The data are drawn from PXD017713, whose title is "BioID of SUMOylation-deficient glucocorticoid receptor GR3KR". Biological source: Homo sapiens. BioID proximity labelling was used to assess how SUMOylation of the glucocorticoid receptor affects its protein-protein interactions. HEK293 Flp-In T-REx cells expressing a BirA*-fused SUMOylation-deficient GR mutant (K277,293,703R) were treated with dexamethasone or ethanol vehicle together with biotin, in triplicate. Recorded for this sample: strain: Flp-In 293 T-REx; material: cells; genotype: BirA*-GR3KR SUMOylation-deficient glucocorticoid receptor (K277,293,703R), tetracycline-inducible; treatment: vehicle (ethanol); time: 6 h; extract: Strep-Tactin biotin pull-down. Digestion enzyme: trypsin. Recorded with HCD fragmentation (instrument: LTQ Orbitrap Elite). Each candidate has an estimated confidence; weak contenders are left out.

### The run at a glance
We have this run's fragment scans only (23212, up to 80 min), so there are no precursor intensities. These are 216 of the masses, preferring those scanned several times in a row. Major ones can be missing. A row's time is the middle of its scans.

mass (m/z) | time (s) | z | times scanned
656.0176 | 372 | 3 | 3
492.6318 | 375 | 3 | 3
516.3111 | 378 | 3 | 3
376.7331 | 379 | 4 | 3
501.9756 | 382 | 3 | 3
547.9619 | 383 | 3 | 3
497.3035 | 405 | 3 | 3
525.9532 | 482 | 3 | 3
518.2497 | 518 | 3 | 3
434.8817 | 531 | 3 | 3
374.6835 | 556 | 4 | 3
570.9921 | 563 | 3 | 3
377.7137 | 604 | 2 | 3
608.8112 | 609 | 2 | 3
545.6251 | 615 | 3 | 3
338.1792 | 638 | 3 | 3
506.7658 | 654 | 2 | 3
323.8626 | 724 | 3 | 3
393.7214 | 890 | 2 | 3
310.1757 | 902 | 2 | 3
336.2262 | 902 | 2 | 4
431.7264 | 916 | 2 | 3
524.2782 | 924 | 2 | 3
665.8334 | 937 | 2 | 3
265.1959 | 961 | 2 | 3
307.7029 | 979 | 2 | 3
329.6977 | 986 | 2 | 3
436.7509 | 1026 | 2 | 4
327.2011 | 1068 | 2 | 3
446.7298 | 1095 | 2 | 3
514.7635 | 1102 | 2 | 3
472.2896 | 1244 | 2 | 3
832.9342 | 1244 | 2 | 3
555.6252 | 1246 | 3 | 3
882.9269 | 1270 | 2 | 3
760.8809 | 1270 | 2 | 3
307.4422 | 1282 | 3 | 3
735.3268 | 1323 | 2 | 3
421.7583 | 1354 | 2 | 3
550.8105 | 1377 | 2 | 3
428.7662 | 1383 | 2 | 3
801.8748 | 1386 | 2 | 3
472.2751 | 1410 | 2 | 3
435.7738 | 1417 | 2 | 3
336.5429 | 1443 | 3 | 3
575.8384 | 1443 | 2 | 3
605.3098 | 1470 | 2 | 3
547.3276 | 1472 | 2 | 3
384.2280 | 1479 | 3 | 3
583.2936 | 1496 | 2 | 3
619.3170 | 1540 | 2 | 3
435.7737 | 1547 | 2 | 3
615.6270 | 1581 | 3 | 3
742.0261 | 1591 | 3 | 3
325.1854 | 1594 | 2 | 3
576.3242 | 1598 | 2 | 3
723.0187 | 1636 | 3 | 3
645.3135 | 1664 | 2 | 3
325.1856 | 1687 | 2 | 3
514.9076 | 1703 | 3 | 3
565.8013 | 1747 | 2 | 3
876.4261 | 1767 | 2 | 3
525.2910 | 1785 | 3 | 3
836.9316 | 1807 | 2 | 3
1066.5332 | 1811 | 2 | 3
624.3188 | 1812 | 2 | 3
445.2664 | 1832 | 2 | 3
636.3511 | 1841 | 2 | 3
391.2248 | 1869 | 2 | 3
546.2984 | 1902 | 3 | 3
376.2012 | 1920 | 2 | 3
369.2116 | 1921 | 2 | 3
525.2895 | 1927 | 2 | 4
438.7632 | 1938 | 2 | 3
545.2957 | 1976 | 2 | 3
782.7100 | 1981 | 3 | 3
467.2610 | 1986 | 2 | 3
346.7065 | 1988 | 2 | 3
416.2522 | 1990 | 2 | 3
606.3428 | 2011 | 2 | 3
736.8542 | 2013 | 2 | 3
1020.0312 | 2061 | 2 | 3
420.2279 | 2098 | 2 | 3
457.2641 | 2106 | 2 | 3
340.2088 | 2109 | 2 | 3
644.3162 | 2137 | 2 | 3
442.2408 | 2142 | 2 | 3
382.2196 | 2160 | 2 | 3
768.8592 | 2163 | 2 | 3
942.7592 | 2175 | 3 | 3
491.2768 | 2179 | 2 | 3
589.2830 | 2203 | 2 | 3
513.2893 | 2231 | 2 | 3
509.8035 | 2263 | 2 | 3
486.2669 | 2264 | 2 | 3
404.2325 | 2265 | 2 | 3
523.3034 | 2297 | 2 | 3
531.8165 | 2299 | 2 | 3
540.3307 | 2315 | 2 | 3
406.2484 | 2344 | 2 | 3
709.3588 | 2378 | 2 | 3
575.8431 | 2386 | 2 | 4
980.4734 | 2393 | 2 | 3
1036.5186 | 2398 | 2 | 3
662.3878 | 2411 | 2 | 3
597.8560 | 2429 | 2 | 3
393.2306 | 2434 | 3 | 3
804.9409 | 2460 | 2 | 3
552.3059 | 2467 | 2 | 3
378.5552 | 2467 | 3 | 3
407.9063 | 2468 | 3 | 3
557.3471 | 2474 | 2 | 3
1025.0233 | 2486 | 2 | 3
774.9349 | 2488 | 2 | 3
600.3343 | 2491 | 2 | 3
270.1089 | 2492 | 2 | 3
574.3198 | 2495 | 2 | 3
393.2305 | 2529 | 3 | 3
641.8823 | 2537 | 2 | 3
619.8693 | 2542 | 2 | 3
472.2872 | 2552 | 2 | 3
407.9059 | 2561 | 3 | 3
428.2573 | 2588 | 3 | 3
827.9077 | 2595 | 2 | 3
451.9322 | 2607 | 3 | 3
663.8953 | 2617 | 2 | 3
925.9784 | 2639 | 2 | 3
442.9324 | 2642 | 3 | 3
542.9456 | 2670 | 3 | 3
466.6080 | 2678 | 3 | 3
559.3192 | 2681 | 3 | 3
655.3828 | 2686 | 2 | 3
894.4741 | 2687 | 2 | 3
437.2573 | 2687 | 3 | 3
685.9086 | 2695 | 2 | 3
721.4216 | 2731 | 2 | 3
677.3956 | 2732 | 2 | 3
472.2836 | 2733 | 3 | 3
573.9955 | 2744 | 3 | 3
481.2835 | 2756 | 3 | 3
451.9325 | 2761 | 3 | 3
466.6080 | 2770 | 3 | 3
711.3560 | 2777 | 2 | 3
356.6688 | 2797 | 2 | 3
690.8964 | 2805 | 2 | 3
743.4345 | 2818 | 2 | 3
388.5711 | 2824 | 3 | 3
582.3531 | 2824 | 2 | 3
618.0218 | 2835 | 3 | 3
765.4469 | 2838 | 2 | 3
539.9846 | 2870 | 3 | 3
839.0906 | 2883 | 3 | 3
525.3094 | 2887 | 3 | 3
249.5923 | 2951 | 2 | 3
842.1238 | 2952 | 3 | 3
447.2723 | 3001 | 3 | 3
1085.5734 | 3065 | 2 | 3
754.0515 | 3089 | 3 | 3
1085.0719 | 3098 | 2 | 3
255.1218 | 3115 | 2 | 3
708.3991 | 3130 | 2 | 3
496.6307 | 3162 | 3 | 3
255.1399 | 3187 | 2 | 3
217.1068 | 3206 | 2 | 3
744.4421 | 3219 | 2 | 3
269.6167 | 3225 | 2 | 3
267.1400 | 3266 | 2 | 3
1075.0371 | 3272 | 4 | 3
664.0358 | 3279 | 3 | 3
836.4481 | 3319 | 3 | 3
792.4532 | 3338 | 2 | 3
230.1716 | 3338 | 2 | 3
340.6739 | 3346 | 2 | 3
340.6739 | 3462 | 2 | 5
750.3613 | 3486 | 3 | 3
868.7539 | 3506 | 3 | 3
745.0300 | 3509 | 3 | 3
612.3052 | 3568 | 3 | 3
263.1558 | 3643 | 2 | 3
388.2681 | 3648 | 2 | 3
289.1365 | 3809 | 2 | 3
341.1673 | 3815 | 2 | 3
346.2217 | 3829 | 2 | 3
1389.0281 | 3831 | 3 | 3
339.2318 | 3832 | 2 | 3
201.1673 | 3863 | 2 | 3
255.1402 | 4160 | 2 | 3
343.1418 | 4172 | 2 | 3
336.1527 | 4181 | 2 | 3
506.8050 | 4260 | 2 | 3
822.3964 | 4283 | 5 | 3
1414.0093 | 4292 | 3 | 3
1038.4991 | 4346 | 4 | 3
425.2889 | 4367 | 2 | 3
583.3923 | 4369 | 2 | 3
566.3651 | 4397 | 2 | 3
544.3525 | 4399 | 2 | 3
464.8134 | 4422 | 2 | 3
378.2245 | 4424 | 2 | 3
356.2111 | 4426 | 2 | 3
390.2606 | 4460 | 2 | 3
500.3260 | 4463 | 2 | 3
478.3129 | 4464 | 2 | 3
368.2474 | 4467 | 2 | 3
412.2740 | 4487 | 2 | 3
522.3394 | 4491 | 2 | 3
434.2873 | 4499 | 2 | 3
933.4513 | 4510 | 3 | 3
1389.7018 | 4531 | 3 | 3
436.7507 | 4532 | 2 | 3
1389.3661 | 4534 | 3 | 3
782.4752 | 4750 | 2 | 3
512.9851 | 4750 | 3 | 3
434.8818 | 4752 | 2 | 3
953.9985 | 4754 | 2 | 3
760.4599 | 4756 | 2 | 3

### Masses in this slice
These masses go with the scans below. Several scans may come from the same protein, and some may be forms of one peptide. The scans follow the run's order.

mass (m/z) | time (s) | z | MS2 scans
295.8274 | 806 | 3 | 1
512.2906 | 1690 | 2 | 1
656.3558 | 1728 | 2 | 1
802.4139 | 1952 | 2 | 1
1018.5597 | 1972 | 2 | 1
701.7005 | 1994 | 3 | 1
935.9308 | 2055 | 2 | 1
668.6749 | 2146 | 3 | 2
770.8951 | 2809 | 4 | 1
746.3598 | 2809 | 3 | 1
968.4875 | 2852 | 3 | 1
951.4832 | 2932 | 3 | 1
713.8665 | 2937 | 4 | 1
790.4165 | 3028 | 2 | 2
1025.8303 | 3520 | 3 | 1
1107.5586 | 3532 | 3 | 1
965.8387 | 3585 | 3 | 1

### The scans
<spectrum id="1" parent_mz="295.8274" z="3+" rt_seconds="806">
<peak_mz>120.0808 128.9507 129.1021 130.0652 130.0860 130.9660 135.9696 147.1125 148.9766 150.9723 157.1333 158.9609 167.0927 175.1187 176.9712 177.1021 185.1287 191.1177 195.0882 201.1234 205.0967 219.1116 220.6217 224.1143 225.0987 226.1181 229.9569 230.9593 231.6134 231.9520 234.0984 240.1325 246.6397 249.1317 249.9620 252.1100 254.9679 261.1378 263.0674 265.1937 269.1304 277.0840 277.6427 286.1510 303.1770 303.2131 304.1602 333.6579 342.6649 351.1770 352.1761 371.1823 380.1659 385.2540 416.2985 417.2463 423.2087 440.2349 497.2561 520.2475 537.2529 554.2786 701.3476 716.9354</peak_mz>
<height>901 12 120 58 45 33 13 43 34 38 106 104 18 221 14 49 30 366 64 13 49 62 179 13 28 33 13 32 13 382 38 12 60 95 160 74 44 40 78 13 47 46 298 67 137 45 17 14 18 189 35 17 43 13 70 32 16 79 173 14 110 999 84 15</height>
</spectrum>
Identified fragments: 175.1187 = y1 | 303.1770 = y2 | 440.2349 = y3 | 220.6217 = y3²⁺ | 497.2561 = y4 | 249.1317 = y4²⁺ | 554.2786 = y5 | 277.6427 = y5²⁺ | 701.3476 = y6 | 351.1770 = y6²⁺ | 185.1287 = b2 | 286.1510 = y2-NH3 | 423.2087 = y3-NH3 | 537.2529 = y5-NH3 | 269.1304 = y5-NH3²⁺ | 342.6649 = y6-NH3²⁺ | 157.1333 = a2 | 167.0927 = int(GH-CO) | 177.1021 = int(FG-CO) | 191.1177 = int(AF-CO) | 195.0882 = int(GH) | 205.0967 = int(FG) | 219.1116 = int(AF) | 252.1100 = int(GGH) | 380.1659 = int(GGHQ) | 120.0808 = Imm-F
Leading candidate: IAFGGHQR
Posterior probability: 99%
Source protein: Structural maintenance of chromosomes protein 1A (SMC1A, Q14683)

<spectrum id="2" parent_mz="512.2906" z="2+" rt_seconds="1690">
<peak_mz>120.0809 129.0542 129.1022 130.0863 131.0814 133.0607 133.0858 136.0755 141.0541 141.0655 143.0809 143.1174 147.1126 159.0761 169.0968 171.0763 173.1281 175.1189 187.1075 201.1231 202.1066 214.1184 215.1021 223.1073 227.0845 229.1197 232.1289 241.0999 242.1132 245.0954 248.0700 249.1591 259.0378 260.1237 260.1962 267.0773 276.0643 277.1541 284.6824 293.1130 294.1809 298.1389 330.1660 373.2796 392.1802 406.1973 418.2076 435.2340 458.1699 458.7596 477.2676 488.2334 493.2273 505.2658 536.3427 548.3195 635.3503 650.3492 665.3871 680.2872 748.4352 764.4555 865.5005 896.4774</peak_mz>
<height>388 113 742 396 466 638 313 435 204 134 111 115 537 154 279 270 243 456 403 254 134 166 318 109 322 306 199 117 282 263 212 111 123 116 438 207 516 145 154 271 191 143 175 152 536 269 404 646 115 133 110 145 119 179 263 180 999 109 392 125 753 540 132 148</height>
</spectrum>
Identified fragments: 147.1126 = y1 | 260.1962 = y2 | 373.2796 = y3 | 536.3427 = y4 | 665.3871 = y5 | 764.4555 = y6 | 865.5005 = y7 | 159.0761 = b1 | 260.1237 = b2 | 488.2334 = b4 | 129.1022 = y1-H2O | 130.0863 = y1-NH3 | 242.1132 = b2-H2O | 131.0814 = a1 | 232.1289 = a2 | 330.1660 = int(TVE) | 392.1802 = int(VEY) | 406.1973 = int(EYL) | 493.2273 = int(TVEY) | 505.2658 = int(VEYL) | 136.0755 = Imm-Y
Leading candidate: (+57.02)-TTVEYLIK
Posterior probability: 90%
Source protein: Acetyl-CoA carboxylase 1 (ACACA, Q13085)

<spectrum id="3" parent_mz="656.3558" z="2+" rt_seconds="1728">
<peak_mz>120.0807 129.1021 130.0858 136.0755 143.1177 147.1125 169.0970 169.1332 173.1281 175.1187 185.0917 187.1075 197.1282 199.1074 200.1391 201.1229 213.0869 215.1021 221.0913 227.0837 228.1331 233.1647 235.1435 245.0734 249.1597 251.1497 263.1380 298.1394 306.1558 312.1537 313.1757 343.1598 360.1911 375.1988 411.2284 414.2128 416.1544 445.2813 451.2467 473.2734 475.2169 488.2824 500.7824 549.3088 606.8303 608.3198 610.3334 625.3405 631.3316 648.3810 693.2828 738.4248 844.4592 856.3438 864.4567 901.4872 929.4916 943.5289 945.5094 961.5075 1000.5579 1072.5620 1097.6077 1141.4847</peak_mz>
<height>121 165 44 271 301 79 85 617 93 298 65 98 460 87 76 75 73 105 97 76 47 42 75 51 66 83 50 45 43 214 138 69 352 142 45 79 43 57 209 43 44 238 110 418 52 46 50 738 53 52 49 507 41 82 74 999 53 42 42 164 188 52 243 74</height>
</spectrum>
Identified fragments: 175.1187 = y1 | 375.1988 = y3 | 488.2824 = y4 | 625.3405 = y5 | 313.1757 = y5²⁺ | 738.4248 = y6 | 901.4872 = y7 | 451.2467 = y7²⁺ | 1000.5579 = y8 | 500.7824 = y8²⁺ | 1097.6077 = y9 | 549.3088 = y9²⁺ | 215.1021 = b2 | 312.1537 = b3 | 608.3198 = y5-NH3 | 187.1075 = a2 | 169.1332 = int(PV-CO) | 185.0917 = int(DP-CO) | 197.1282 = int(PV) | 213.0869 = int(DP) | 235.1435 = int(VY-CO) | 251.1497 = int(IH) | 263.1380 = int(VY) | 360.1911 = int(PVY) | 414.2128 = int(YIH) | 473.2734 = int(PVYI) | 475.2169 = int(DPVY) | 610.3334 = int(PVYIH) | 136.0755 = Imm-Y
Leading candidate: VDPVYIHLAER
Posterior probability: 99%
Source protein: Acetyl-CoA carboxylase 1 (ACACA, Q13085)

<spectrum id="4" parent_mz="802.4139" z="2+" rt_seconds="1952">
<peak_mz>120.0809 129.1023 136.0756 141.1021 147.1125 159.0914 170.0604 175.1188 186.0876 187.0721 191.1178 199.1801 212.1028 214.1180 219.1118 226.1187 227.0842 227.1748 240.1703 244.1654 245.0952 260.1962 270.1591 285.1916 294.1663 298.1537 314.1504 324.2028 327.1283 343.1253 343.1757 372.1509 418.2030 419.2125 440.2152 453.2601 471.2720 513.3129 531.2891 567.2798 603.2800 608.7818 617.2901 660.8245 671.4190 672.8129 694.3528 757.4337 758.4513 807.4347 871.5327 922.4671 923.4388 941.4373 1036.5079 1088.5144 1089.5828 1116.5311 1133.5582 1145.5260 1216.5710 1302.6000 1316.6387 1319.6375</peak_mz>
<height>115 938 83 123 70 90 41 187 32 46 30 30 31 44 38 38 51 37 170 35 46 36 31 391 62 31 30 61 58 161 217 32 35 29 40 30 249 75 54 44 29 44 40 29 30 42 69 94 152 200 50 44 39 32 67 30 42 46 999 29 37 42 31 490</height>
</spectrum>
Identified fragments: 147.1125 = y1 | 260.1962 = y2 | 694.3528 = y6 | 922.4671 = y8 | 1133.5582 = y10 | 567.2798 = y10²⁺ | 471.2720 = b4 | 672.8129 = b12²⁺ | 129.1023 = y1-H2O | 1116.5311 = y10-NH3 | 298.1537 = b3-NH3 | 453.2601 = b4-H2O | 440.2152 = int(NPVE)
Leading candidate: RASRNPVESAM(+15.99)ELK
Posterior probability: 80%
Other possibilities: RASRPNVESAM(+15.99)ELK (10%)
Source protein: Cysteine-rich protein 2-binding protein (KAT14, Q9H8E8), if the peptide is right

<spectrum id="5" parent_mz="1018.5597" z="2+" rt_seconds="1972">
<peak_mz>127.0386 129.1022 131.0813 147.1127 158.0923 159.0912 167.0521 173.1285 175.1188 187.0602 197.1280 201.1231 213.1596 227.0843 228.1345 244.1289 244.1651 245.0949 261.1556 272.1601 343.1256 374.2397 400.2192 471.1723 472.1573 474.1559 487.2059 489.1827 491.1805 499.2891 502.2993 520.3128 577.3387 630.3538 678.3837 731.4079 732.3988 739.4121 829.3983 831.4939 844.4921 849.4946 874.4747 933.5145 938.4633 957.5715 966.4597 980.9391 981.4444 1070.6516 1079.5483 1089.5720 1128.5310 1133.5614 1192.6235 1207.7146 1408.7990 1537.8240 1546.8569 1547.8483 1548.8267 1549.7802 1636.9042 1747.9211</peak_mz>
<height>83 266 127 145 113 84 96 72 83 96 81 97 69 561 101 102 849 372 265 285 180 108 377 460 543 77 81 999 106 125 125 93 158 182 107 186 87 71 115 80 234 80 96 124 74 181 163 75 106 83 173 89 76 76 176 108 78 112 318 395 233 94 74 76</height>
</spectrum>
Identified fragments: 147.1127 = y1 | 261.1556 = y2 | 374.2397 = y3 | 502.2993 = y5 | 630.3538 = y7 | 731.4079 = y8 | 844.4921 = y9 | 957.5715 = y10 | 1070.6516 = y11 | 1207.7146 = y12 | 1408.7990 = y14 | 1537.8240 = y15 | 1636.9042 = y16 | 272.1601 = b2 | 400.2192 = b3 | 499.2891 = b4 | 829.3983 = b7 | 966.4597 = b8 | 1079.5483 = b9 | 1192.6235 = b10 | 732.3988 = b13²⁺ | 129.1022 = y1-H2O | 244.1289 = y2-NH3 | 1747.9211 = y17-NH3 | 874.4747 = y17-NH3²⁺ | 131.0813 = a1 | 244.1651 = a2 | 938.4633 = a8 | 228.1345 = int(QV)
Leading candidate: (+57.02)-TIQVENSHLILTGAGALNK
Posterior probability: 75%
Source protein: Acetyl-CoA carboxylase 1 (ACACA, Q13085), if the peptide is right

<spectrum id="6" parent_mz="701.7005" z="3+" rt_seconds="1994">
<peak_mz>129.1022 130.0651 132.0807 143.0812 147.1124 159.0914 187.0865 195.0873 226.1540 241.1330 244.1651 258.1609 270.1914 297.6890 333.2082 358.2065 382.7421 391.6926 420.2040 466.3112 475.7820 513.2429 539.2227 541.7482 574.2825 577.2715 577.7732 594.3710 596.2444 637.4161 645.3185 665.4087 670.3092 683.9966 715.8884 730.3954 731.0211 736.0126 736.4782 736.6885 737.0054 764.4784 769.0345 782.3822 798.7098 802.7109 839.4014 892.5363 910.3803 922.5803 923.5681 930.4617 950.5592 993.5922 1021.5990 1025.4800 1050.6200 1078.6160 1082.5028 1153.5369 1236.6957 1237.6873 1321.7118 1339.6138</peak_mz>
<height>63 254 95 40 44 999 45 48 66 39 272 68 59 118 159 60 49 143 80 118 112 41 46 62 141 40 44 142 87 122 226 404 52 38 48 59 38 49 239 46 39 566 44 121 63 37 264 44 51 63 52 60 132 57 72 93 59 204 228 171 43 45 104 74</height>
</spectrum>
Identified fragments: 147.1124 = y1 | 244.1651 = y2 | 358.2065 = y3 | 574.2825 = y5 | 645.3185 = y6 | 782.3822 = y7 | 391.6926 = y7²⁺ | 839.4014 = y8 | 420.2040 = y8²⁺ | 1025.4800 = y9 | 513.2429 = y9²⁺ | 1082.5028 = y10 | 541.7482 = y10²⁺ | 1153.5369 = y11 | 577.2715 = y11²⁺ | 1339.6138 = y12 | 670.3092 = y12²⁺ | 270.1914 = b2 | 466.3112 = b4 | 594.3710 = b5 | 297.6890 = b5²⁺ | 665.4087 = b6 | 333.2082 = b6²⁺ | 764.4784 = b7 | 382.7421 = b7²⁺ | 950.5592 = b8 | 475.7820 = b8²⁺ | 1021.5990 = b9 | 1078.6160 = b10 | 1321.7118 = b12 | 930.4617 = b17²⁺ | 129.1022 = y1-H2O | 226.1540 = y2-H2O | 637.4161 = a6 | 736.4782 = a7 | 993.5922 = a9 | 1050.6200 = a10 | 195.0873 = int(GH) | 159.0914 = Imm-W | 577.7732 = y11²⁺ 13C
Leading candidate: RIPVQAVWAGWGHASENPK
Posterior probability: 99%
Source protein: Acetyl-CoA carboxylase 1 (ACACA, Q13085) (or a close relative)

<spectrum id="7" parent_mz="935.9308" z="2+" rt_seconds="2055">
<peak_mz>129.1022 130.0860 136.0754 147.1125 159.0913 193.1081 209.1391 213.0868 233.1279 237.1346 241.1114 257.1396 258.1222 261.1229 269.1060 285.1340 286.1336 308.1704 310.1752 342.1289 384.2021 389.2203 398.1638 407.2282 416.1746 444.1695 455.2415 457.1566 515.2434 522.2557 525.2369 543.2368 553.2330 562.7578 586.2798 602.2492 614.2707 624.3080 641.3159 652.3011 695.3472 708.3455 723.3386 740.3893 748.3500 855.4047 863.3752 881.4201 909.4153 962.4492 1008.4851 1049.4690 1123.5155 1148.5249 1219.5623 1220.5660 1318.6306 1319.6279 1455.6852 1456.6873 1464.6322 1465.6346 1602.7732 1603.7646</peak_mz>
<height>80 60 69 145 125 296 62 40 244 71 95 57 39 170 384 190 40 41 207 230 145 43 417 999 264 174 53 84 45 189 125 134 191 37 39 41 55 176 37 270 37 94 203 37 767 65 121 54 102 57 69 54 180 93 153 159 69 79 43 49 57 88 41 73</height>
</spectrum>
Identified fragments: 147.1125 = y1 | 310.1752 = y2 | 407.2282 = y3 | 522.2557 = y4 | 748.3500 = y6 | 863.3752 = y7 | 962.4492 = y8 | 1148.5249 = y9 | 1219.5623 = y10 | 1318.6306 = y11 | 1455.6852 = y12 | 269.1060 = b2 | 416.1746 = b3 | 553.2330 = b4 | 652.3011 = b5 | 723.3386 = b6 | 909.4153 = b7 | 1008.4851 = b8 | 1123.5155 = b9 | 1220.5660 = b10 | 1464.6322 = b12 | 129.1022 = y1-H2O | 130.0860 = y1-NH3 | 389.2203 = y3-H2O | 398.1638 = b3-H2O | 241.1114 = a2 | 525.2369 = a4 | 624.3080 = a5 | 695.3472 = a6 | 881.4201 = a7 | 209.1391 = int(HV-CO) | 213.0868 = int(DP) | 233.1279 = int(PY-CO) | 237.1346 = int(HV) | 257.1396 = int(FH-CO) | 258.1222 = int(AW) | 261.1229 = int(PY) | 285.1340 = int(FH) | 308.1704 = int(HVA) | 342.1289 = int(DPE) | 384.2021 = int(FHV) | 455.2415 = int(FHVA) | 457.1566 = int(DPED) | 515.2434 = int(MFHV) | 602.2492 = int(PEDPY) | 136.0754 = Imm-Y | 159.0913 = Imm-W | 1319.6279 = y11 13C | 1456.6873 = y12 13C | 1465.6346 = b12 13C
Leading candidate: HMFHVAWVDPEDPYK
Posterior probability: 99%
Source protein: Acetyl-CoA carboxylase 1 (ACACA, Q13085)

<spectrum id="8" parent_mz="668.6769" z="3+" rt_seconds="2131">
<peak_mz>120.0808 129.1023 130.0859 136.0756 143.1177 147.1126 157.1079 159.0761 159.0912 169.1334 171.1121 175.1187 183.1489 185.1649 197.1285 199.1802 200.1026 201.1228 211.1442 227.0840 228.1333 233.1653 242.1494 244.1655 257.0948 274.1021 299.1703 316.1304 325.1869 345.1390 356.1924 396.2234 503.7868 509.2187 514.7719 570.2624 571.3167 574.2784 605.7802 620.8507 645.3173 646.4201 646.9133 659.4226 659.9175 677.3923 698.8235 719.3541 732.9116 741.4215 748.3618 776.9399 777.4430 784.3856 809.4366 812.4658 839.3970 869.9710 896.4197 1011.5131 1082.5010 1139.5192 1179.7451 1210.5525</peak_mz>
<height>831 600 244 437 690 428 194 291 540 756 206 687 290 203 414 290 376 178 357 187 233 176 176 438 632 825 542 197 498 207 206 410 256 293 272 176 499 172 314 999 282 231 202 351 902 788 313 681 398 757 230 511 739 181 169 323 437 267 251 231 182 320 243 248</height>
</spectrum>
Compared with scan 6, this peptide measures about 99.07 Da lighter. The peaks in common include that scan's y1, y2, y5 and y6.
Identified fragments: 147.1126 = y1 | 244.1655 = y2 | 574.2784 = y5 | 645.3173 = y6 | 839.3970 = y7 | 896.4197 = y8 | 1082.5010 = y9 | 1139.5192 = y10 | 570.2624 = y10²⁺ | 1210.5525 = y11 | 605.7802 = y11²⁺ | 698.8235 = y12²⁺ | 748.3618 = y13²⁺ | 211.1442 = b2 | 129.1023 = y1-H2O | 130.0859 = y1-NH3 | 183.1489 = a2 | 299.1703 = int(VQA) | 325.1869 = int(PVQ) | 396.2234 = int(PVQA) | 159.0912 = Imm-W
Leading candidate: IPVQAVWAGWGH(+57.02)ASENPK
Posterior probability: 75%
Source protein: Acetyl-CoA carboxylase 1 (ACACA, Q13085) (or a close relative), if the peptide is right

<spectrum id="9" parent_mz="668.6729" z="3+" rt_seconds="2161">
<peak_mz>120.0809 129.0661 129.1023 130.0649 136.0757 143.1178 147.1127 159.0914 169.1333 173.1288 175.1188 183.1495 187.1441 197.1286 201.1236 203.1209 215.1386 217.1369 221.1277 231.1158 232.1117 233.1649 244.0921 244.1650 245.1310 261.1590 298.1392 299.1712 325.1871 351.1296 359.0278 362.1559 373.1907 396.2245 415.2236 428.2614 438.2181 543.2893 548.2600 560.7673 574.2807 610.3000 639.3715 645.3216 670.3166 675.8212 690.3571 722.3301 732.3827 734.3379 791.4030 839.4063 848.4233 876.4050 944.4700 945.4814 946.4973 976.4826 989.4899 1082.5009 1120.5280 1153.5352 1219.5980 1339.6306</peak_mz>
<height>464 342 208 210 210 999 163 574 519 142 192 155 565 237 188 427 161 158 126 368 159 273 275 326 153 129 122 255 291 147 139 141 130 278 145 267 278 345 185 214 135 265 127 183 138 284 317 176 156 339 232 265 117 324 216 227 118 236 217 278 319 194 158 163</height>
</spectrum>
Identified fragments: 147.1127 = y1 | 244.1650 = y2 | 574.2807 = y5 | 645.3216 = y6 | 839.4063 = y8 | 1082.5009 = y10 | 1153.5352 = y11 | 1339.6306 = y12 | 670.3166 = y12²⁺ | 129.1023 = y1-H2O | 143.1178 = a1 | 299.1712 = int(VQA) | 325.1871 = int(PVQ) | 396.2245 = int(PVQA) | 159.0914 = Imm-W
Leading candidate: (+57.02)-IPVQAVWAGWGHASENPK
Posterior probability: 35%
Source protein: Acetyl-CoA carboxylase 1 (ACACA, Q13085) (or a close relative), if the peptide is right

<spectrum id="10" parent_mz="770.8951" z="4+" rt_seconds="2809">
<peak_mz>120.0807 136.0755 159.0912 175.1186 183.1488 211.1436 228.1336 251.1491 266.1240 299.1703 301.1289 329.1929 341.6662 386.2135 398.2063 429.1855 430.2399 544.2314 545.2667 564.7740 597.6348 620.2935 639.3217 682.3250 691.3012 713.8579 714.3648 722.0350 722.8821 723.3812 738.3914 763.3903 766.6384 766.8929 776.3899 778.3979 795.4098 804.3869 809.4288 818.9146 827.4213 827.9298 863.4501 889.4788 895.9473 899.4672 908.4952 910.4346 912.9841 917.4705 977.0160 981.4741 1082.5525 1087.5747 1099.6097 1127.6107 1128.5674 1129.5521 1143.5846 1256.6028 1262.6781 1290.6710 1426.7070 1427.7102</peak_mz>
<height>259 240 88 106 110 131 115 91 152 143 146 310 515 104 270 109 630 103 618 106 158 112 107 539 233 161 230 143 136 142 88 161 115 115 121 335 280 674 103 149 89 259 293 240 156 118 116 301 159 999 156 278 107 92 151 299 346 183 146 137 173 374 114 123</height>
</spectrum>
Identified fragments: 175.1186 = y1 | 329.1929 = y3 | 430.2399 = y4 | 545.2667 = y5 | 682.3250 = y6 | 341.6662 = y6²⁺ | 795.4098 = y7 | 398.2063 = y7²⁺ | 910.4346 = y8 | 981.4741 = y9 | 564.7740 = y10²⁺ | 1256.6028 = y11 | 1426.7070 = y13 | 713.8579 = y13²⁺ | 763.3903 = y14²⁺ | 827.4213 = y15²⁺ | 895.9473 = y16²⁺ | 597.6348 = y16³⁺ | 1082.5525 = y19²⁺ | 722.0350 = y19³⁺ | 544.2314 = b4 | 691.3012 = b5 | 804.3869 = b6 | 917.4705 = b7 | 1127.6107 = b9 | 1290.6710 = b10 | 714.3648 = b11²⁺ | 778.3979 = b12²⁺ | 827.9298 = b13²⁺ | 863.4501 = b14²⁺ | 912.9841 = b15²⁺ | 977.0160 = b16²⁺ | 1143.5846 = b19²⁺ | 620.2935 = y11-NH3²⁺ | 899.4672 = b7-H2O | 776.3899 = a6 | 889.4788 = a7 | 1099.6097 = a9 | 1262.6781 = a10 | 766.6384 = precursor-NH3⁴⁺ | 183.1488 = int(IP-CO) | 211.1436 = int(IP) | 228.1336 = int(QV) | 251.1491 = int(LH) | 266.1240 = int(HQ) | 299.1703 = int(QVA) | 301.1289 = int(YH) | 429.1855 = int(YHQ) | 639.3217 = int(PIYHQ) | 738.3914 = int(PIYHQV) | 120.0807 = Imm-F | 136.0755 = Imm-Y | 766.8929 = precursor-NH3⁴⁺ 13C | 1427.7102 = y13 13C
Leading candidate: EREEFLIPIYHQVAVQFADLHDTPGR
Posterior probability: 99%
Source protein: Acetyl-CoA carboxylase 1 (ACACA, Q13085)

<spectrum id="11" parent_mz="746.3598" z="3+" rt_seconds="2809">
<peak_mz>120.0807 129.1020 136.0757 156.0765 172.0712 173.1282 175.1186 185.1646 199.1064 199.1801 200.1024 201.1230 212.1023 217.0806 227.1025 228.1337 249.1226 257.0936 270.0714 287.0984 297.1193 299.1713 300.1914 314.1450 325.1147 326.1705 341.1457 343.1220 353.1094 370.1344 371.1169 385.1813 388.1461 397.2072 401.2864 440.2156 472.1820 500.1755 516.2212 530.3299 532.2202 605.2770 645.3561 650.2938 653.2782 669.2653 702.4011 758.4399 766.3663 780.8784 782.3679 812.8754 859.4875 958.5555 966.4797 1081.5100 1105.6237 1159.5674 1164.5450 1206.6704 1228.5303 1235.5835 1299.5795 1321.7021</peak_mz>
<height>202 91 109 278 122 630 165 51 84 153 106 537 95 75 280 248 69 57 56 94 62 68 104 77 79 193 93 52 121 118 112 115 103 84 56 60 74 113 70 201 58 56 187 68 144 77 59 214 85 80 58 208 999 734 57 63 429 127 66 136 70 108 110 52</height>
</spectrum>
Identified fragments: 156.0765 = y1 | 385.1813 = y3 | 516.2212 = y4 | 653.2782 = y5 | 766.3663 = y6 | 966.4797 = y8 | 1081.5100 = y9 | 1299.5795 = y11 | 650.2938 = y11²⁺ | 812.8754 = y14²⁺ | 201.1230 = b2 | 300.1914 = b3 | 1164.5450 = y10-CH4SO | 1235.5835 = y11-CH4SO | 780.8784 = y14-CH4SO²⁺ | 173.1282 = a2 | 299.1713 = int(VQA) | 314.1450 = int(QAN) | 326.1705 = int(PEV) | 341.1457 = int(NPE) | 397.2072 = int(PEVA) | 440.2156 = int(NPEV)
Leading candidate: SLVQANPEVAM(+15.99)DSIIHMTQH
Posterior probability: 99%
Source protein: Acetyl-CoA carboxylase 1 (ACACA, Q13085)

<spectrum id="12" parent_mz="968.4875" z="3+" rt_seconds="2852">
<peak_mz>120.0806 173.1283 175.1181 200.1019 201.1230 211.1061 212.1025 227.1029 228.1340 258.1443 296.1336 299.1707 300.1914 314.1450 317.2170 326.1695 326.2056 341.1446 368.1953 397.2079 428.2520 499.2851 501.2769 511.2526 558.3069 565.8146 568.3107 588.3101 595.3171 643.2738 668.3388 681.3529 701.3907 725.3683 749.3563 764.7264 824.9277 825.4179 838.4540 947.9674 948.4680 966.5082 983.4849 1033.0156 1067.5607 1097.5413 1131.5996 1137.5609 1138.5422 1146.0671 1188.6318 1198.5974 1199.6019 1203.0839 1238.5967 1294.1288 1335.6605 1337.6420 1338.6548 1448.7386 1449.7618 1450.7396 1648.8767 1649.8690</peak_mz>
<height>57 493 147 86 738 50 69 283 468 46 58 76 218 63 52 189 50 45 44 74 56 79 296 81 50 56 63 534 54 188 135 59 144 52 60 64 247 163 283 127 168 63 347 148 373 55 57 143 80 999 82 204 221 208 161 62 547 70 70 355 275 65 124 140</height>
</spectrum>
Compared with scan 11, the neutral mass is about 666.38 Da heavier. The peaks in common include scan 11's b2 and b3. Shifted by that mass, divided by the ion's charge: that scan's y11²⁺ to 983.4849 (y17²⁺ here), y14²⁺ to 1146.0671 (y20²⁺ here).
Identified fragments: 175.1181 = y1 | 501.2769 = y4 | 588.3101 = y5 | 701.3907 = y6 | 838.4540 = y7 | 966.5082 = y8 | 1067.5607 = y9 | 1198.5974 = y10 | 1335.6605 = y11 | 668.3388 = y11²⁺ | 1448.7386 = y12 | 1648.8767 = y14 | 824.9277 = y14²⁺ | 947.9674 = y16²⁺ | 983.4849 = y17²⁺ | 1033.0156 = y18²⁺ | 1097.5413 = y19²⁺ | 1146.0671 = y20²⁺ | 1203.0839 = y21²⁺ | 1238.5967 = y22²⁺ | 201.1230 = b2 | 300.1914 = b3 | 428.2520 = b4 | 499.2851 = b5 | 1137.5609 = y20-NH3²⁺ | 1294.1288 = y23-NH3²⁺ | 595.3171 = b6-H2O | 173.1283 = a2 | 200.1019 = int(QA) | 212.1025 = int(NP) | 227.1029 = int(PE) | 228.1340 = int(VQ) | 299.1707 = int(VQA) | 314.1450 = int(QAN) | 326.1695 = int(PEV) | 341.1446 = int(NPE) | 397.2079 = int(PEVA) | 643.2738 = int(PEVAMD) | 948.4680 = y16²⁺ 13C | 1199.6019 = y10 13C | 1649.8690 = y14 13C
Leading candidate: SLVQANPEVAMDSIIHMTQHISPTQR
Posterior probability: 99%
Source protein: Acetyl-CoA carboxylase 1 (ACACA, Q13085)

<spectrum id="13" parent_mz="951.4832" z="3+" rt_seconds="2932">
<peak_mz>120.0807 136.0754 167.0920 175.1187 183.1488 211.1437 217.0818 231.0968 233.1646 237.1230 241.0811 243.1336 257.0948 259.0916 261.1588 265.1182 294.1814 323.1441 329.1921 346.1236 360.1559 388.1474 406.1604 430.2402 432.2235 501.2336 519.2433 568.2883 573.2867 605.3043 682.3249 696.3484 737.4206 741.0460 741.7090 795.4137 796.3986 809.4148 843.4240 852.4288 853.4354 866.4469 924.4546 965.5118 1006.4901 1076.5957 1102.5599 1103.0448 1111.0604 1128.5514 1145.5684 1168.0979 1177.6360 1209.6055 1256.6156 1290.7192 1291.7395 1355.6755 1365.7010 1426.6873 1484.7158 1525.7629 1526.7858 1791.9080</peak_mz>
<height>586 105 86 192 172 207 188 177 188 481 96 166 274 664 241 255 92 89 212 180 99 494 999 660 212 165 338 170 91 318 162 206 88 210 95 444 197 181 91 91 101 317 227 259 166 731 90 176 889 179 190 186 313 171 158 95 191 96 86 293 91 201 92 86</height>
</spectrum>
Compared with scan 10, this peptide measures about 228.12 Da lighter. The peaks in common include that scan's y1, y3, y4, y6 and y7.
Identified fragments: 175.1187 = y1 | 329.1921 = y3 | 430.2402 = y4 | 682.3249 = y6 | 795.4137 = y7 | 1128.5514 = y10 | 1355.6755 = y12 | 1525.7629 = y14 | 924.4546 = y16²⁺ | 1111.0604 = y19²⁺ | 259.0916 = b2 | 406.1604 = b3 | 519.2433 = b4 | 241.0811 = b2-H2O | 388.1474 = b3-H2O | 501.2336 = b4-H2O | 231.0968 = a2 | 183.1488 = int(IP-CO) | 211.1437 = int(IP) | 217.0818 = int(DT) | 233.1646 = int(FL-CO) | 261.1588 = int(FL) | 323.1441 = int(H(+57.02)Q) | 568.2883 = int(PIYH(+57.02)) | 696.3484 = int(PIYH(+57.02)Q) | 120.0807 = Imm-F | 136.0754 = Imm-Y
Leading candidate: EEFLIPIYH(+57.02)QVAVQFADLHDTPGR
Posterior probability: 70%
Source protein: Acetyl-CoA carboxylase 1 (ACACA, Q13085), if the peptide is right

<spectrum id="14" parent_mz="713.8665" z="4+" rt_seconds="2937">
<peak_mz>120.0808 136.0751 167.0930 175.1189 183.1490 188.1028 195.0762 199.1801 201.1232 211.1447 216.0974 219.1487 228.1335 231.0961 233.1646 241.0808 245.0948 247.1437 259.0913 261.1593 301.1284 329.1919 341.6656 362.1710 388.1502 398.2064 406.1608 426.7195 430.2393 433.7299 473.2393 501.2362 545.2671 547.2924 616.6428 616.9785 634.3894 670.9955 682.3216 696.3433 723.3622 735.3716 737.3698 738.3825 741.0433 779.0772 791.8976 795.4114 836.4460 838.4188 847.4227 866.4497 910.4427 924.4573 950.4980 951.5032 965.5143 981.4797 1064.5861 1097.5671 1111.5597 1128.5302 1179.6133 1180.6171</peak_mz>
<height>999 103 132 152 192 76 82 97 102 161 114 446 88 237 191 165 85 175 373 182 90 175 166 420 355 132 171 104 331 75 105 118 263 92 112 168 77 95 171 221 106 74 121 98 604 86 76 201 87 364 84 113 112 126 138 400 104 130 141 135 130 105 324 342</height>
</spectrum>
Identified fragments: no ion series assigned
Leading candidate: unidentified

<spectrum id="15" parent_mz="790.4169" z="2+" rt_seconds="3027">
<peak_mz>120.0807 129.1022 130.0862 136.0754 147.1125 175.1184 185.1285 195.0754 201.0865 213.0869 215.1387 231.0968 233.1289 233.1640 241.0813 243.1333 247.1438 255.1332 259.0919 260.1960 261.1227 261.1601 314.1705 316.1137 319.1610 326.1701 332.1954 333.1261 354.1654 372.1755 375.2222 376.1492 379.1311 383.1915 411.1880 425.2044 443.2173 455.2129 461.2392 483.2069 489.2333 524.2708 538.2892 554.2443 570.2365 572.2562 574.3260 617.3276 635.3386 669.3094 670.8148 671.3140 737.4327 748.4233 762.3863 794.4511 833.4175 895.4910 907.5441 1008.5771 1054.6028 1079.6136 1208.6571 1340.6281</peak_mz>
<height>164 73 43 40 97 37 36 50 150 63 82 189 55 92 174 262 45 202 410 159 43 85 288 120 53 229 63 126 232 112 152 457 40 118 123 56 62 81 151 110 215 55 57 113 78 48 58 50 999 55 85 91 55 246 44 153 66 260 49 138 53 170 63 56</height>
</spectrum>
Identified fragments: 147.1125 = y1 | 260.1960 = y2 | 375.2222 = y3 | 538.2892 = y4 | 635.3386 = y5 | 748.4233 = y6 | 895.4910 = y7 | 1008.5771 = y8 | 1079.6136 = y9 | 1208.6571 = y10 | 259.0919 = b2 | 372.1755 = b3 | 572.2562 = b5 | 129.1022 = y1-H2O | 130.0862 = y1-NH3 | 617.3276 = y5-H2O | 241.0813 = b2-H2O | 354.1654 = b3-H2O | 483.2069 = b4-H2O | 554.2443 = b5-H2O | 231.0968 = a2 | 185.1285 = int(AL) | 201.0865 = int(EA) | 215.1387 = int(EL-CO) | 233.1289 = int(PY-CO) | 233.1640 = int(LF-CO) | 243.1333 = int(EL) | 261.1227 = int(PY) | 261.1601 = int(LF) | 314.1705 = int(LEA) | 332.1954 = int(ALF) | 376.1492 = int(PYD) | 461.2392 = int(EALF) | 489.2333 = int(LPYD) | 120.0807 = Imm-F | 136.0754 = Imm-Y
Leading candidate: EELEALFLPYDLK
Posterior probability: 99%
Source protein: RNA cytidine acetyltransferase (NAT10, Q9H0A0)

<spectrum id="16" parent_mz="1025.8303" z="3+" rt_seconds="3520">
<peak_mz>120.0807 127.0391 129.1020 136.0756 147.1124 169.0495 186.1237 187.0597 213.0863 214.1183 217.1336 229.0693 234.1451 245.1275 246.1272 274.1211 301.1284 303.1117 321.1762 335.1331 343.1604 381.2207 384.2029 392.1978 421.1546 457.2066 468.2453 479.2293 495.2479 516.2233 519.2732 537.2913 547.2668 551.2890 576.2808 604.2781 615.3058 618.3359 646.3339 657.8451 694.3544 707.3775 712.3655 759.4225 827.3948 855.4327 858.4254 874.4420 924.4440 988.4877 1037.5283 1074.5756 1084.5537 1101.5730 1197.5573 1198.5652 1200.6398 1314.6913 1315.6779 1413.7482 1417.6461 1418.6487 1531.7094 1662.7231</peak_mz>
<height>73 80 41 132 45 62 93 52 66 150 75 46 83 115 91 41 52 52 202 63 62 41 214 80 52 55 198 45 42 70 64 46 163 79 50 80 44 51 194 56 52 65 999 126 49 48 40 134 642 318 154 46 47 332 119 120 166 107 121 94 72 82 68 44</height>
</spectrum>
Identified fragments: 147.1124 = y1 | 234.1451 = y2 | 321.1762 = y3 | 468.2453 = y4 | 615.3058 = y5 | 712.3655 = y6 | 827.3948 = y7 | 924.4440 = y8 | 1037.5283 = y9 | 519.2732 = y9²⁺ | 1197.5573 = y10 | 1417.6461 = y12 | 1662.7231 = y14 | 384.2029 = b3 | 547.2668 = b4 | 646.3339 = b5 | 759.4225 = b6 | 874.4420 = b7 | 988.4877 = b8 | 1101.5730 = b9 | 551.2890 = b9²⁺ | 1200.6398 = b10 | 1314.6913 = b11 | 657.8451 = b11²⁺ | 1413.7482 = b12 | 707.3775 = b12²⁺ | 858.4254 = b15²⁺ | 129.1020 = y1-H2O | 694.3544 = y6-H2O | 1084.5537 = b9-NH3 | 618.3359 = a5 | 186.1237 = int(VN-CO) | 213.0863 = int(PD) | 214.1183 = int(VN) | 217.1336 = int(PF-CO) | 245.1275 = int(PF) | 246.1272 = int(C(+57.02)L-CO) | 274.1211 = int(C(+57.02)L) | 301.1284 = int(HY) | 303.1117 = int(MNG) | 335.1331 = int(NGY) | 343.1604 = int(LDN) | 392.1978 = int(PFF) | 457.2066 = int(PDPF) | 479.2293 = int(PFFS) | 604.2781 = int(PDPFF) | 120.0807 = Imm-F | 136.0756 = Imm-Y | 1198.5652 = y10 13C | 1418.6487 = y12 13C
Leading candidate: VFHYVLDNLVNVMNGYC(+57.02)LPDPFFSSK
Posterior probability: 99%
Source protein: Acetyl-CoA carboxylase 1 (ACACA, Q13085)

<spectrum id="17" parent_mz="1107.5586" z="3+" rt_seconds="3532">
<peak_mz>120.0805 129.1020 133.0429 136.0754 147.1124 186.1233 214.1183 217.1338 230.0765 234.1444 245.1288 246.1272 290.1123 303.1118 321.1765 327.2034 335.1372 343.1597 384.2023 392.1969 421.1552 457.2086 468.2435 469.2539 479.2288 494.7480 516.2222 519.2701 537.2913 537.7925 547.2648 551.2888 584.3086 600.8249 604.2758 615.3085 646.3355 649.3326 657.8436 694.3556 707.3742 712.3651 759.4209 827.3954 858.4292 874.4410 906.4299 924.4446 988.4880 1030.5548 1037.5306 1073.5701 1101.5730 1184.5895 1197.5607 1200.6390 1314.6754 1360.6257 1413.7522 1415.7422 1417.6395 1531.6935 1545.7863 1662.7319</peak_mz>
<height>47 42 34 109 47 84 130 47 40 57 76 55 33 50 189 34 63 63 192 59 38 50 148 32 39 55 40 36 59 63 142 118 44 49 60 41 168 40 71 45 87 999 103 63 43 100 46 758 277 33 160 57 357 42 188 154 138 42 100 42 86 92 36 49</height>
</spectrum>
Identified fragments: 147.1124 = y1 | 584.3086 = y10²⁺ | 384.2023 = b3 | 547.2648 = b4 | 646.3355 = b5 | 759.4209 = b6 | 874.4410 = b7 | 988.4880 = b8 | 494.7480 = b8²⁺ | 1101.5730 = b9 | 551.2888 = b9²⁺ | 1200.6390 = b10 | 600.8249 = b10²⁺ | 1314.6754 = b11 | 657.8436 = b11²⁺ | 1413.7522 = b12 | 707.3742 = b12²⁺ | 858.4292 = b15²⁺ | 129.1020 = y1-H2O | 469.2539 = y8-H2O²⁺ | 649.3326 = b11-NH3²⁺ | 519.2701 = a4 | 1073.5701 = a9 | 303.1118 = int(MNG) | 327.2034 = int(NLV) | 335.1372 = int(NGY) | 343.1597 = int(LDN) | 120.0805 = Imm-F | 133.0429 = Imm-C(cam) | 136.0754 = Imm-Y
Leading candidate: VFHYVLDNLVNVMNGYC(+57.02)LPDP(+15.99)FFSSKVK picked at isotope +2
Posterior probability: 30%
Other possibilities: VFHYVLDNLVNVMNGYC(+57.02)LP(+15.99)DPFFSSKVK picked at isotope +2 (30%); VFHYVLDNLVNVM(+15.99)NGYC(+57.02)LPDPFFSSKVK picked at isotope +2 (20%)
Source protein: Acetyl-CoA carboxylase 1 (ACACA, Q13085)

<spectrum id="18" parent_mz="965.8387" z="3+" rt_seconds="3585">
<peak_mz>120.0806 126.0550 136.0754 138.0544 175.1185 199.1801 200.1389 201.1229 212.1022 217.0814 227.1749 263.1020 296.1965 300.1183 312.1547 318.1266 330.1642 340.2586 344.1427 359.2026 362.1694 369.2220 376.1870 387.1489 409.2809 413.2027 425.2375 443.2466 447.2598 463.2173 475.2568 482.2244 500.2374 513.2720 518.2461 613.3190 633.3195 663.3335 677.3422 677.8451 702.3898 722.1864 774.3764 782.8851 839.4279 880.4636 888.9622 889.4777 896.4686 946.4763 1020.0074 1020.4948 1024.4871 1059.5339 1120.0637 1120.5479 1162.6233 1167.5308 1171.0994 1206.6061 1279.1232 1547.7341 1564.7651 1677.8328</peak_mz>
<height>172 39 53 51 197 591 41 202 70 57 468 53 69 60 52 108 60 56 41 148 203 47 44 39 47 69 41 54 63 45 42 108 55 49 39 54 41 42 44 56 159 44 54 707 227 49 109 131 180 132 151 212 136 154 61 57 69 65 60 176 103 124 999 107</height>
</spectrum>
Identified fragments: 175.1185 = y1 | 702.3898 = y6 | 896.4686 = y7 | 1059.5339 = y8 | 1206.6061 = y9 | 677.3422 = y10²⁺ | 1564.7651 = y12 | 782.8851 = y12²⁺ | 1677.8328 = y13 | 839.4279 = y13²⁺ | 888.9622 = y14²⁺ | 946.4763 = y15²⁺ | 1020.0074 = y16²⁺ | 1120.0637 = y18²⁺ | 227.1749 = b2 | 340.2586 = b3 | 1547.7341 = y12-NH3 | 774.3764 = y12-NH3²⁺ | 409.2809 = b4-H2O | 199.1801 = a2 | 201.1229 = int(LS) | 212.1022 = int(PN) | 217.0814 = int(SE) | 263.1020 = int(FD) | 300.1183 = int(SET-H2O) | 312.1547 = int(LSE-H2O) | 318.1266 = int(SET) | 330.1642 = int(LSE) | 362.1694 = int(FDV) | 376.1870 = int(IFD) | 425.2375 = int(DVLP) | 443.2466 = int(ILSE) | 463.2173 = int(SIFD) | 475.2568 = int(IFDV) | 120.0806 = Imm-F | 136.0754 = Imm-Y | 677.8451 = y10²⁺ 13C
Leading candidate: LILSETSIFDVLPNFFYH(+57.02)SNQVVR
Posterior probability: 90%
Source protein: Acetyl-CoA carboxylase 1 (ACACA, Q13085)

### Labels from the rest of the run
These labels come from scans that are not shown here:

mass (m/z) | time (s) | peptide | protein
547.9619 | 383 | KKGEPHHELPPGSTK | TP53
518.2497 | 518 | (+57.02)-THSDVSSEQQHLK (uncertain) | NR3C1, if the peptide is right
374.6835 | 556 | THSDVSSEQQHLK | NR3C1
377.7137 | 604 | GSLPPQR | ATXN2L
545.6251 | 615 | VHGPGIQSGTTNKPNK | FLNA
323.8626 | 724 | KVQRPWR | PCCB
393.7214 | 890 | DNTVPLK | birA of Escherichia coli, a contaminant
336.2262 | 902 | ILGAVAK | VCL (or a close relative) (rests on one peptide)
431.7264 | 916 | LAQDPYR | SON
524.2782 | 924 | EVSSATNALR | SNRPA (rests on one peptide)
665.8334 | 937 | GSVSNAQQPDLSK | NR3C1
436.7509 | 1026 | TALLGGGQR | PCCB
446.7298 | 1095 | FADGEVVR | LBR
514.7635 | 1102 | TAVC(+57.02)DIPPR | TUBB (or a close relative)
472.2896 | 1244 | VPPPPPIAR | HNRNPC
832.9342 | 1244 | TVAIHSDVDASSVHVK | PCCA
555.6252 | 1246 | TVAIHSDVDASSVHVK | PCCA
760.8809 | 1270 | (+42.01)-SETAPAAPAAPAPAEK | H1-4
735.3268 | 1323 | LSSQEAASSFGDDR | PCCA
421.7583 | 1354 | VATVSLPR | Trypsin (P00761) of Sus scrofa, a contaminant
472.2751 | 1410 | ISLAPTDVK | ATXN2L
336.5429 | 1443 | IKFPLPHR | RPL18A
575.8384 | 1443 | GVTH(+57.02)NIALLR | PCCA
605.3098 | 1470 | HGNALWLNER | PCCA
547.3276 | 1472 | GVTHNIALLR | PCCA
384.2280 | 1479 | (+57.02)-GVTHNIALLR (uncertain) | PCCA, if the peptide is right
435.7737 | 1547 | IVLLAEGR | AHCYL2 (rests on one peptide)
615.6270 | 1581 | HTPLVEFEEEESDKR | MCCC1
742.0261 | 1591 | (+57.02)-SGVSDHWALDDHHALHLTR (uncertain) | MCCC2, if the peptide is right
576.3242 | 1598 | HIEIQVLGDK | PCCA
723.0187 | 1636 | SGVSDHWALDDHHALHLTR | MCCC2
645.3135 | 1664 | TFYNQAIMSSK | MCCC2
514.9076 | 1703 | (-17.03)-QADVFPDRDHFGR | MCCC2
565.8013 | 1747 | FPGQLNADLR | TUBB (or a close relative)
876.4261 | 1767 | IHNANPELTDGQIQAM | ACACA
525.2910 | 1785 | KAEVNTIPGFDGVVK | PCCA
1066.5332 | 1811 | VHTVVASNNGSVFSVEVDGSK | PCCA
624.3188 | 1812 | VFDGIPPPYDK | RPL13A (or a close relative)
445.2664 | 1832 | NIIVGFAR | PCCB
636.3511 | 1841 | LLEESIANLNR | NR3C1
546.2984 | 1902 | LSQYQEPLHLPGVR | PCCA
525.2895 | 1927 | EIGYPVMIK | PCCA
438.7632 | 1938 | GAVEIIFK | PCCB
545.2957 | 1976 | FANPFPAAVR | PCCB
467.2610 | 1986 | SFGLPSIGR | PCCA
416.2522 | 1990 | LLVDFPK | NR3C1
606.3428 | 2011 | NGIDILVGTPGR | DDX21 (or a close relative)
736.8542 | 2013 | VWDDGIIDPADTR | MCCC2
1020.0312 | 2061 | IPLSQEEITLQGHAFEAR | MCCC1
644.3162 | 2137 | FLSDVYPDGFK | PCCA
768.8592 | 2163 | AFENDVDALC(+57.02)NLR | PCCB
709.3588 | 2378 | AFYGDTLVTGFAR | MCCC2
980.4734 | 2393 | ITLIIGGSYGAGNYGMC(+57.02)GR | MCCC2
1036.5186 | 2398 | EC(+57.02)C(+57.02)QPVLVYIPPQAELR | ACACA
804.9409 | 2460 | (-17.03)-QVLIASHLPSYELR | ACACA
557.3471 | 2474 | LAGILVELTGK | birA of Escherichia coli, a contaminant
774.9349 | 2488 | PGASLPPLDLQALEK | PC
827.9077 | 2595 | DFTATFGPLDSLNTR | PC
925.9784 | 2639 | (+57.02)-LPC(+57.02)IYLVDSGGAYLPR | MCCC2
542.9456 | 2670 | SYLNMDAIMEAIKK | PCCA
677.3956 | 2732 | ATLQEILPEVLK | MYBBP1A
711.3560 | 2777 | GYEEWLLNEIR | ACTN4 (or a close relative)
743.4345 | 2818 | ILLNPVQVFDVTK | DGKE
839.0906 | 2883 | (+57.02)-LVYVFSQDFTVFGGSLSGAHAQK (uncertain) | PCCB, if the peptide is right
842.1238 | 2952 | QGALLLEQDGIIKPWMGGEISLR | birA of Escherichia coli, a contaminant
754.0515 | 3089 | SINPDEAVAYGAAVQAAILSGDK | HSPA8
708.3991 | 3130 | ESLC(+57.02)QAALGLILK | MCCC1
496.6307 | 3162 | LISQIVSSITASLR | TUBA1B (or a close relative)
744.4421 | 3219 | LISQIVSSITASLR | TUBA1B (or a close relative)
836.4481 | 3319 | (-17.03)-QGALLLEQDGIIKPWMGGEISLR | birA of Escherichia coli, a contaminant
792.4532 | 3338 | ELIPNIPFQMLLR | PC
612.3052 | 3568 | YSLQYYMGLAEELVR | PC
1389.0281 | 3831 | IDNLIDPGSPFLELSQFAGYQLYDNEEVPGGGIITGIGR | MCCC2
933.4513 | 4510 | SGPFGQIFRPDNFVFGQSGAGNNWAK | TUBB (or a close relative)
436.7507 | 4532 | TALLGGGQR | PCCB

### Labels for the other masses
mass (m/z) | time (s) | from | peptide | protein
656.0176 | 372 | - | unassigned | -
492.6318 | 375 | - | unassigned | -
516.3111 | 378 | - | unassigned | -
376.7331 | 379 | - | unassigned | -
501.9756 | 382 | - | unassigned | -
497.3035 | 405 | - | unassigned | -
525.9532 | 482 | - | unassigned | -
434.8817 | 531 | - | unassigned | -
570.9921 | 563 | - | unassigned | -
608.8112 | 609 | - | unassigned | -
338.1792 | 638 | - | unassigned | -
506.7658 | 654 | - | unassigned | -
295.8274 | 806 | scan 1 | IAFGGHQR | SMC1A
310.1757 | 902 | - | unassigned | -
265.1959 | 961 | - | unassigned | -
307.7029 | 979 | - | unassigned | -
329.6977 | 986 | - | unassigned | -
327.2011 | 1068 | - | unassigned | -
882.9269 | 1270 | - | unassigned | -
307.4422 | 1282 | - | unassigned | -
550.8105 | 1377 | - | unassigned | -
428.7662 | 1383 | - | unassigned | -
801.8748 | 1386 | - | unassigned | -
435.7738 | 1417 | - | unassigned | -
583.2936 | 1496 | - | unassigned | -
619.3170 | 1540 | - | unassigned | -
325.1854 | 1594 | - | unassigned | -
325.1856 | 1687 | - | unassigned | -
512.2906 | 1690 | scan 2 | (+57.02)-TTVEYLIK | ACACA
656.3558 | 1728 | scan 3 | VDPVYIHLAER | ACACA
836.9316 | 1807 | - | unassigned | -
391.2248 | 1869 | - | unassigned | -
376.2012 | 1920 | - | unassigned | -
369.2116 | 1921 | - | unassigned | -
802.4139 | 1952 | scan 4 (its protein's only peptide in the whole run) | RASRNPVESAM(+15.99)ELK (uncertain) | KAT14, if the peptide is right (rests on one peptide)
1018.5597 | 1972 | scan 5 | (+57.02)-TIQVENSHLILTGAGALNK (uncertain) | ACACA, if the peptide is right
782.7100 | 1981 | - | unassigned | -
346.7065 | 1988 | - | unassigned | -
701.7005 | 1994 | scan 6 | RIPVQAVWAGWGHASENPK | ACACA (or a close relative)
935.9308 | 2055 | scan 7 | HMFHVAWVDPEDPYK | ACACA
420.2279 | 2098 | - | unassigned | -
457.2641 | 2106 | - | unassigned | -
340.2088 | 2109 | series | probably a PEG-type polymer or detergent, in a series with steps of C2H4O | -
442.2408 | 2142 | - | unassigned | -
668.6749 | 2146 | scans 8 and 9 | IPVQAVWAGWGH(+57.02)ASENPK (uncertain) | ACACA (or a close relative), if the peptide is right
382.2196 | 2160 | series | probably a PEG-type polymer or detergent, in a series with steps of C2H4O | -
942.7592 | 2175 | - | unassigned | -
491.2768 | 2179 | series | probably a PEG-type polymer or detergent, in a series with steps of C2H4O | -
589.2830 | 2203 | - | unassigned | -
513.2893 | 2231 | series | probably a PEG-type polymer or detergent, in a series with steps of C2H4O | -
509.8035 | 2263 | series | probably a PEG-type polymer or detergent, in a series with steps of C2H4O | -
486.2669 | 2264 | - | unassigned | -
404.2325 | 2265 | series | probably a PEG-type polymer or detergent, in a series with steps of C2H4O | -
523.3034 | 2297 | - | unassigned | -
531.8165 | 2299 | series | probably a PEG-type polymer or detergent, in a series with steps of C2H4O | -
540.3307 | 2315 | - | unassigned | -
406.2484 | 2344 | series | probably a PEG-type polymer or detergent, in a series with steps of C2H4O | -
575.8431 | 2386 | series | probably a PEG-type polymer or detergent, in a series with steps of C2H4O | -
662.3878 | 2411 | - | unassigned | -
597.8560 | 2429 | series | probably a PEG-type polymer or detergent, in a series with steps of C2H4O | -
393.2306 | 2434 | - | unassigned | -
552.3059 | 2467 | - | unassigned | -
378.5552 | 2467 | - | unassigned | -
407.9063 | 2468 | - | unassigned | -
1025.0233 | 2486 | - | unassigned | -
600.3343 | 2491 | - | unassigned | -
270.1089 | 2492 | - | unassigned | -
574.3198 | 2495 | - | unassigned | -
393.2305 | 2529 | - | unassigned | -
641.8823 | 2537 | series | probably a PEG-type polymer or detergent, in a series with steps of C2H4O | -
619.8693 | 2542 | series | probably a PEG-type polymer or detergent, in a series with steps of C2H4O | -
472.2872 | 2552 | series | probably a PEG-type polymer or detergent, in a series with steps of C2H4O | -
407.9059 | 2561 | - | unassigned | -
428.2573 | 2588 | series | probably a PEG-type polymer or detergent, in a series with steps of C2H4O | -
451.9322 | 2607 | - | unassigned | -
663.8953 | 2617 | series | probably a PEG-type polymer or detergent, in a series with steps of C2H4O | -
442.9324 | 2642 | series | probably a PEG-type polymer or detergent, in a series with steps of C2H4O | -
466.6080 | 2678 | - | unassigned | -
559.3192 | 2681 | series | probably a PEG-type polymer or detergent, in a series with steps of C2H4O | -
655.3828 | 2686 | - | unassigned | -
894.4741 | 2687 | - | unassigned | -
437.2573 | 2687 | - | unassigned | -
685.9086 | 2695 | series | probably a PEG-type polymer or detergent, in a series with steps of C2H4O | -
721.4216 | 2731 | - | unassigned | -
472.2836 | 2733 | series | probably a PEG-type polymer or detergent, in a series with steps of C2H4O | -
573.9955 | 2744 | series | probably a PEG-type polymer or detergent, in a series with steps of C2H4O | -
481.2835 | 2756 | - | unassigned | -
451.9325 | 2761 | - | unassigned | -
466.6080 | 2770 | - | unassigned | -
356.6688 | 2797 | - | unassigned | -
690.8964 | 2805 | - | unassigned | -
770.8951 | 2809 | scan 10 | EREEFLIPIYHQVAVQFADLHDTPGR | ACACA
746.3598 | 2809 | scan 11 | SLVQANPEVAM(+15.99)DSIIHMTQH | ACACA
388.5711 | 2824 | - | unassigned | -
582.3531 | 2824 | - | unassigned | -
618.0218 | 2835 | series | probably a PEG-type polymer or detergent, in a series with steps of C2H4O | -
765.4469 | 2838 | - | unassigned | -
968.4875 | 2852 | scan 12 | SLVQANPEVAMDSIIHMTQHISPTQR | ACACA
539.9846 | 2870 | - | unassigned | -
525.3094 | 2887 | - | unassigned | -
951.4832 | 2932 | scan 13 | EEFLIPIYH(+57.02)QVAVQFADLHDTPGR (uncertain) | ACACA, if the peptide is right
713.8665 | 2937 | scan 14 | unassigned | -
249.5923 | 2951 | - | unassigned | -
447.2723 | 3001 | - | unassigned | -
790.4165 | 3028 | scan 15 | EELEALFLPYDLK | NAT10
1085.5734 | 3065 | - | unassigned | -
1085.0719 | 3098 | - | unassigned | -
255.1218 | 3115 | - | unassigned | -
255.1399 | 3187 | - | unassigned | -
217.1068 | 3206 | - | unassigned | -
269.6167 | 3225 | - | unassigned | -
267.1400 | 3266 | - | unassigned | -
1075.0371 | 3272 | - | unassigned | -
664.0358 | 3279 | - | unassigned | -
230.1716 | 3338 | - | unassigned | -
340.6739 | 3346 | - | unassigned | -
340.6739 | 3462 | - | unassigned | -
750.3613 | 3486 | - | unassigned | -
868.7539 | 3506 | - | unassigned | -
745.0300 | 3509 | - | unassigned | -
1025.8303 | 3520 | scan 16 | VFHYVLDNLVNVMNGYC(+57.02)LPDPFFSSK | ACACA
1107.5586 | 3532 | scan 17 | VFHYVLDNLVNVMNGYC(+57.02)LPDP(+15.99)FFSSKVK picked at isotope +2 (site uncertain) | ACACA
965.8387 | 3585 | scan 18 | LILSETSIFDVLPNFFYH(+57.02)SNQVVR | ACACA
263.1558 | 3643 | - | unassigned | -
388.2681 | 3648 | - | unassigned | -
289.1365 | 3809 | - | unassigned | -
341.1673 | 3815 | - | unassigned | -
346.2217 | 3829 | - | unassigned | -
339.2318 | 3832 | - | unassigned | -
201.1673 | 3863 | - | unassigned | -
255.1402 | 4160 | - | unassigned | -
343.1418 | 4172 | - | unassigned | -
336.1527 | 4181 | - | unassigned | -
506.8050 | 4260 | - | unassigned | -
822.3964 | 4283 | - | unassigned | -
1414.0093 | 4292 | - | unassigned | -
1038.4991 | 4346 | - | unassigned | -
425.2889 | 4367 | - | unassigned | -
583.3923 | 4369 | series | probably a PEG-type polymer or detergent, in a series with steps of C2H4O | -
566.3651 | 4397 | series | probably a PEG-type polymer or detergent, in a series with steps of C2H4O | -
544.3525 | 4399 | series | probably a PEG-type polymer or detergent, in a series with steps of C2H4O | -
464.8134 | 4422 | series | probably a PEG-type polymer or detergent, in a series with steps of C2H4O | -
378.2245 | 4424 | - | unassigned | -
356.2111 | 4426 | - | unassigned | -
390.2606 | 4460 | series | probably a PEG-type polymer or detergent, in a series with steps of C2H4O | -
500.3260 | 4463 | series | probably a PEG-type polymer or detergent, in a series with steps of C2H4O | -
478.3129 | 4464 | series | probably a PEG-type polymer or detergent, in a series with steps of C2H4O | -
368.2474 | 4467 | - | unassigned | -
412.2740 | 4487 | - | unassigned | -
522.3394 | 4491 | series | probably a PEG-type polymer or detergent, in a series with steps of C2H4O | -
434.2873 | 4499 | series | probably a PEG-type polymer or detergent, in a series with steps of C2H4O | -
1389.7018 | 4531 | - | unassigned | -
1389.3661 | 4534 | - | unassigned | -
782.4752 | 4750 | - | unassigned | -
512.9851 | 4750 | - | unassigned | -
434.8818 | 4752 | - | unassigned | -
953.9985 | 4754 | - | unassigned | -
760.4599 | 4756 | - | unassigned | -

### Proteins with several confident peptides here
- Scans 2, 3, 6, 7, 10, 11, 12, 16, 17 and 18: 10 peptides of Acetyl-CoA carboxylase 1 (ACACA, Q13085). These scans cover residues 199-217, 589-596, 852-879, 1123-1146, 1732-1746, 2140-2150, 2170-2195 and 2306-2331 of its 2346 residues. 1 of the peptides could also come from a close relative. Scans 5, 8, 9 and 13 may belong here too.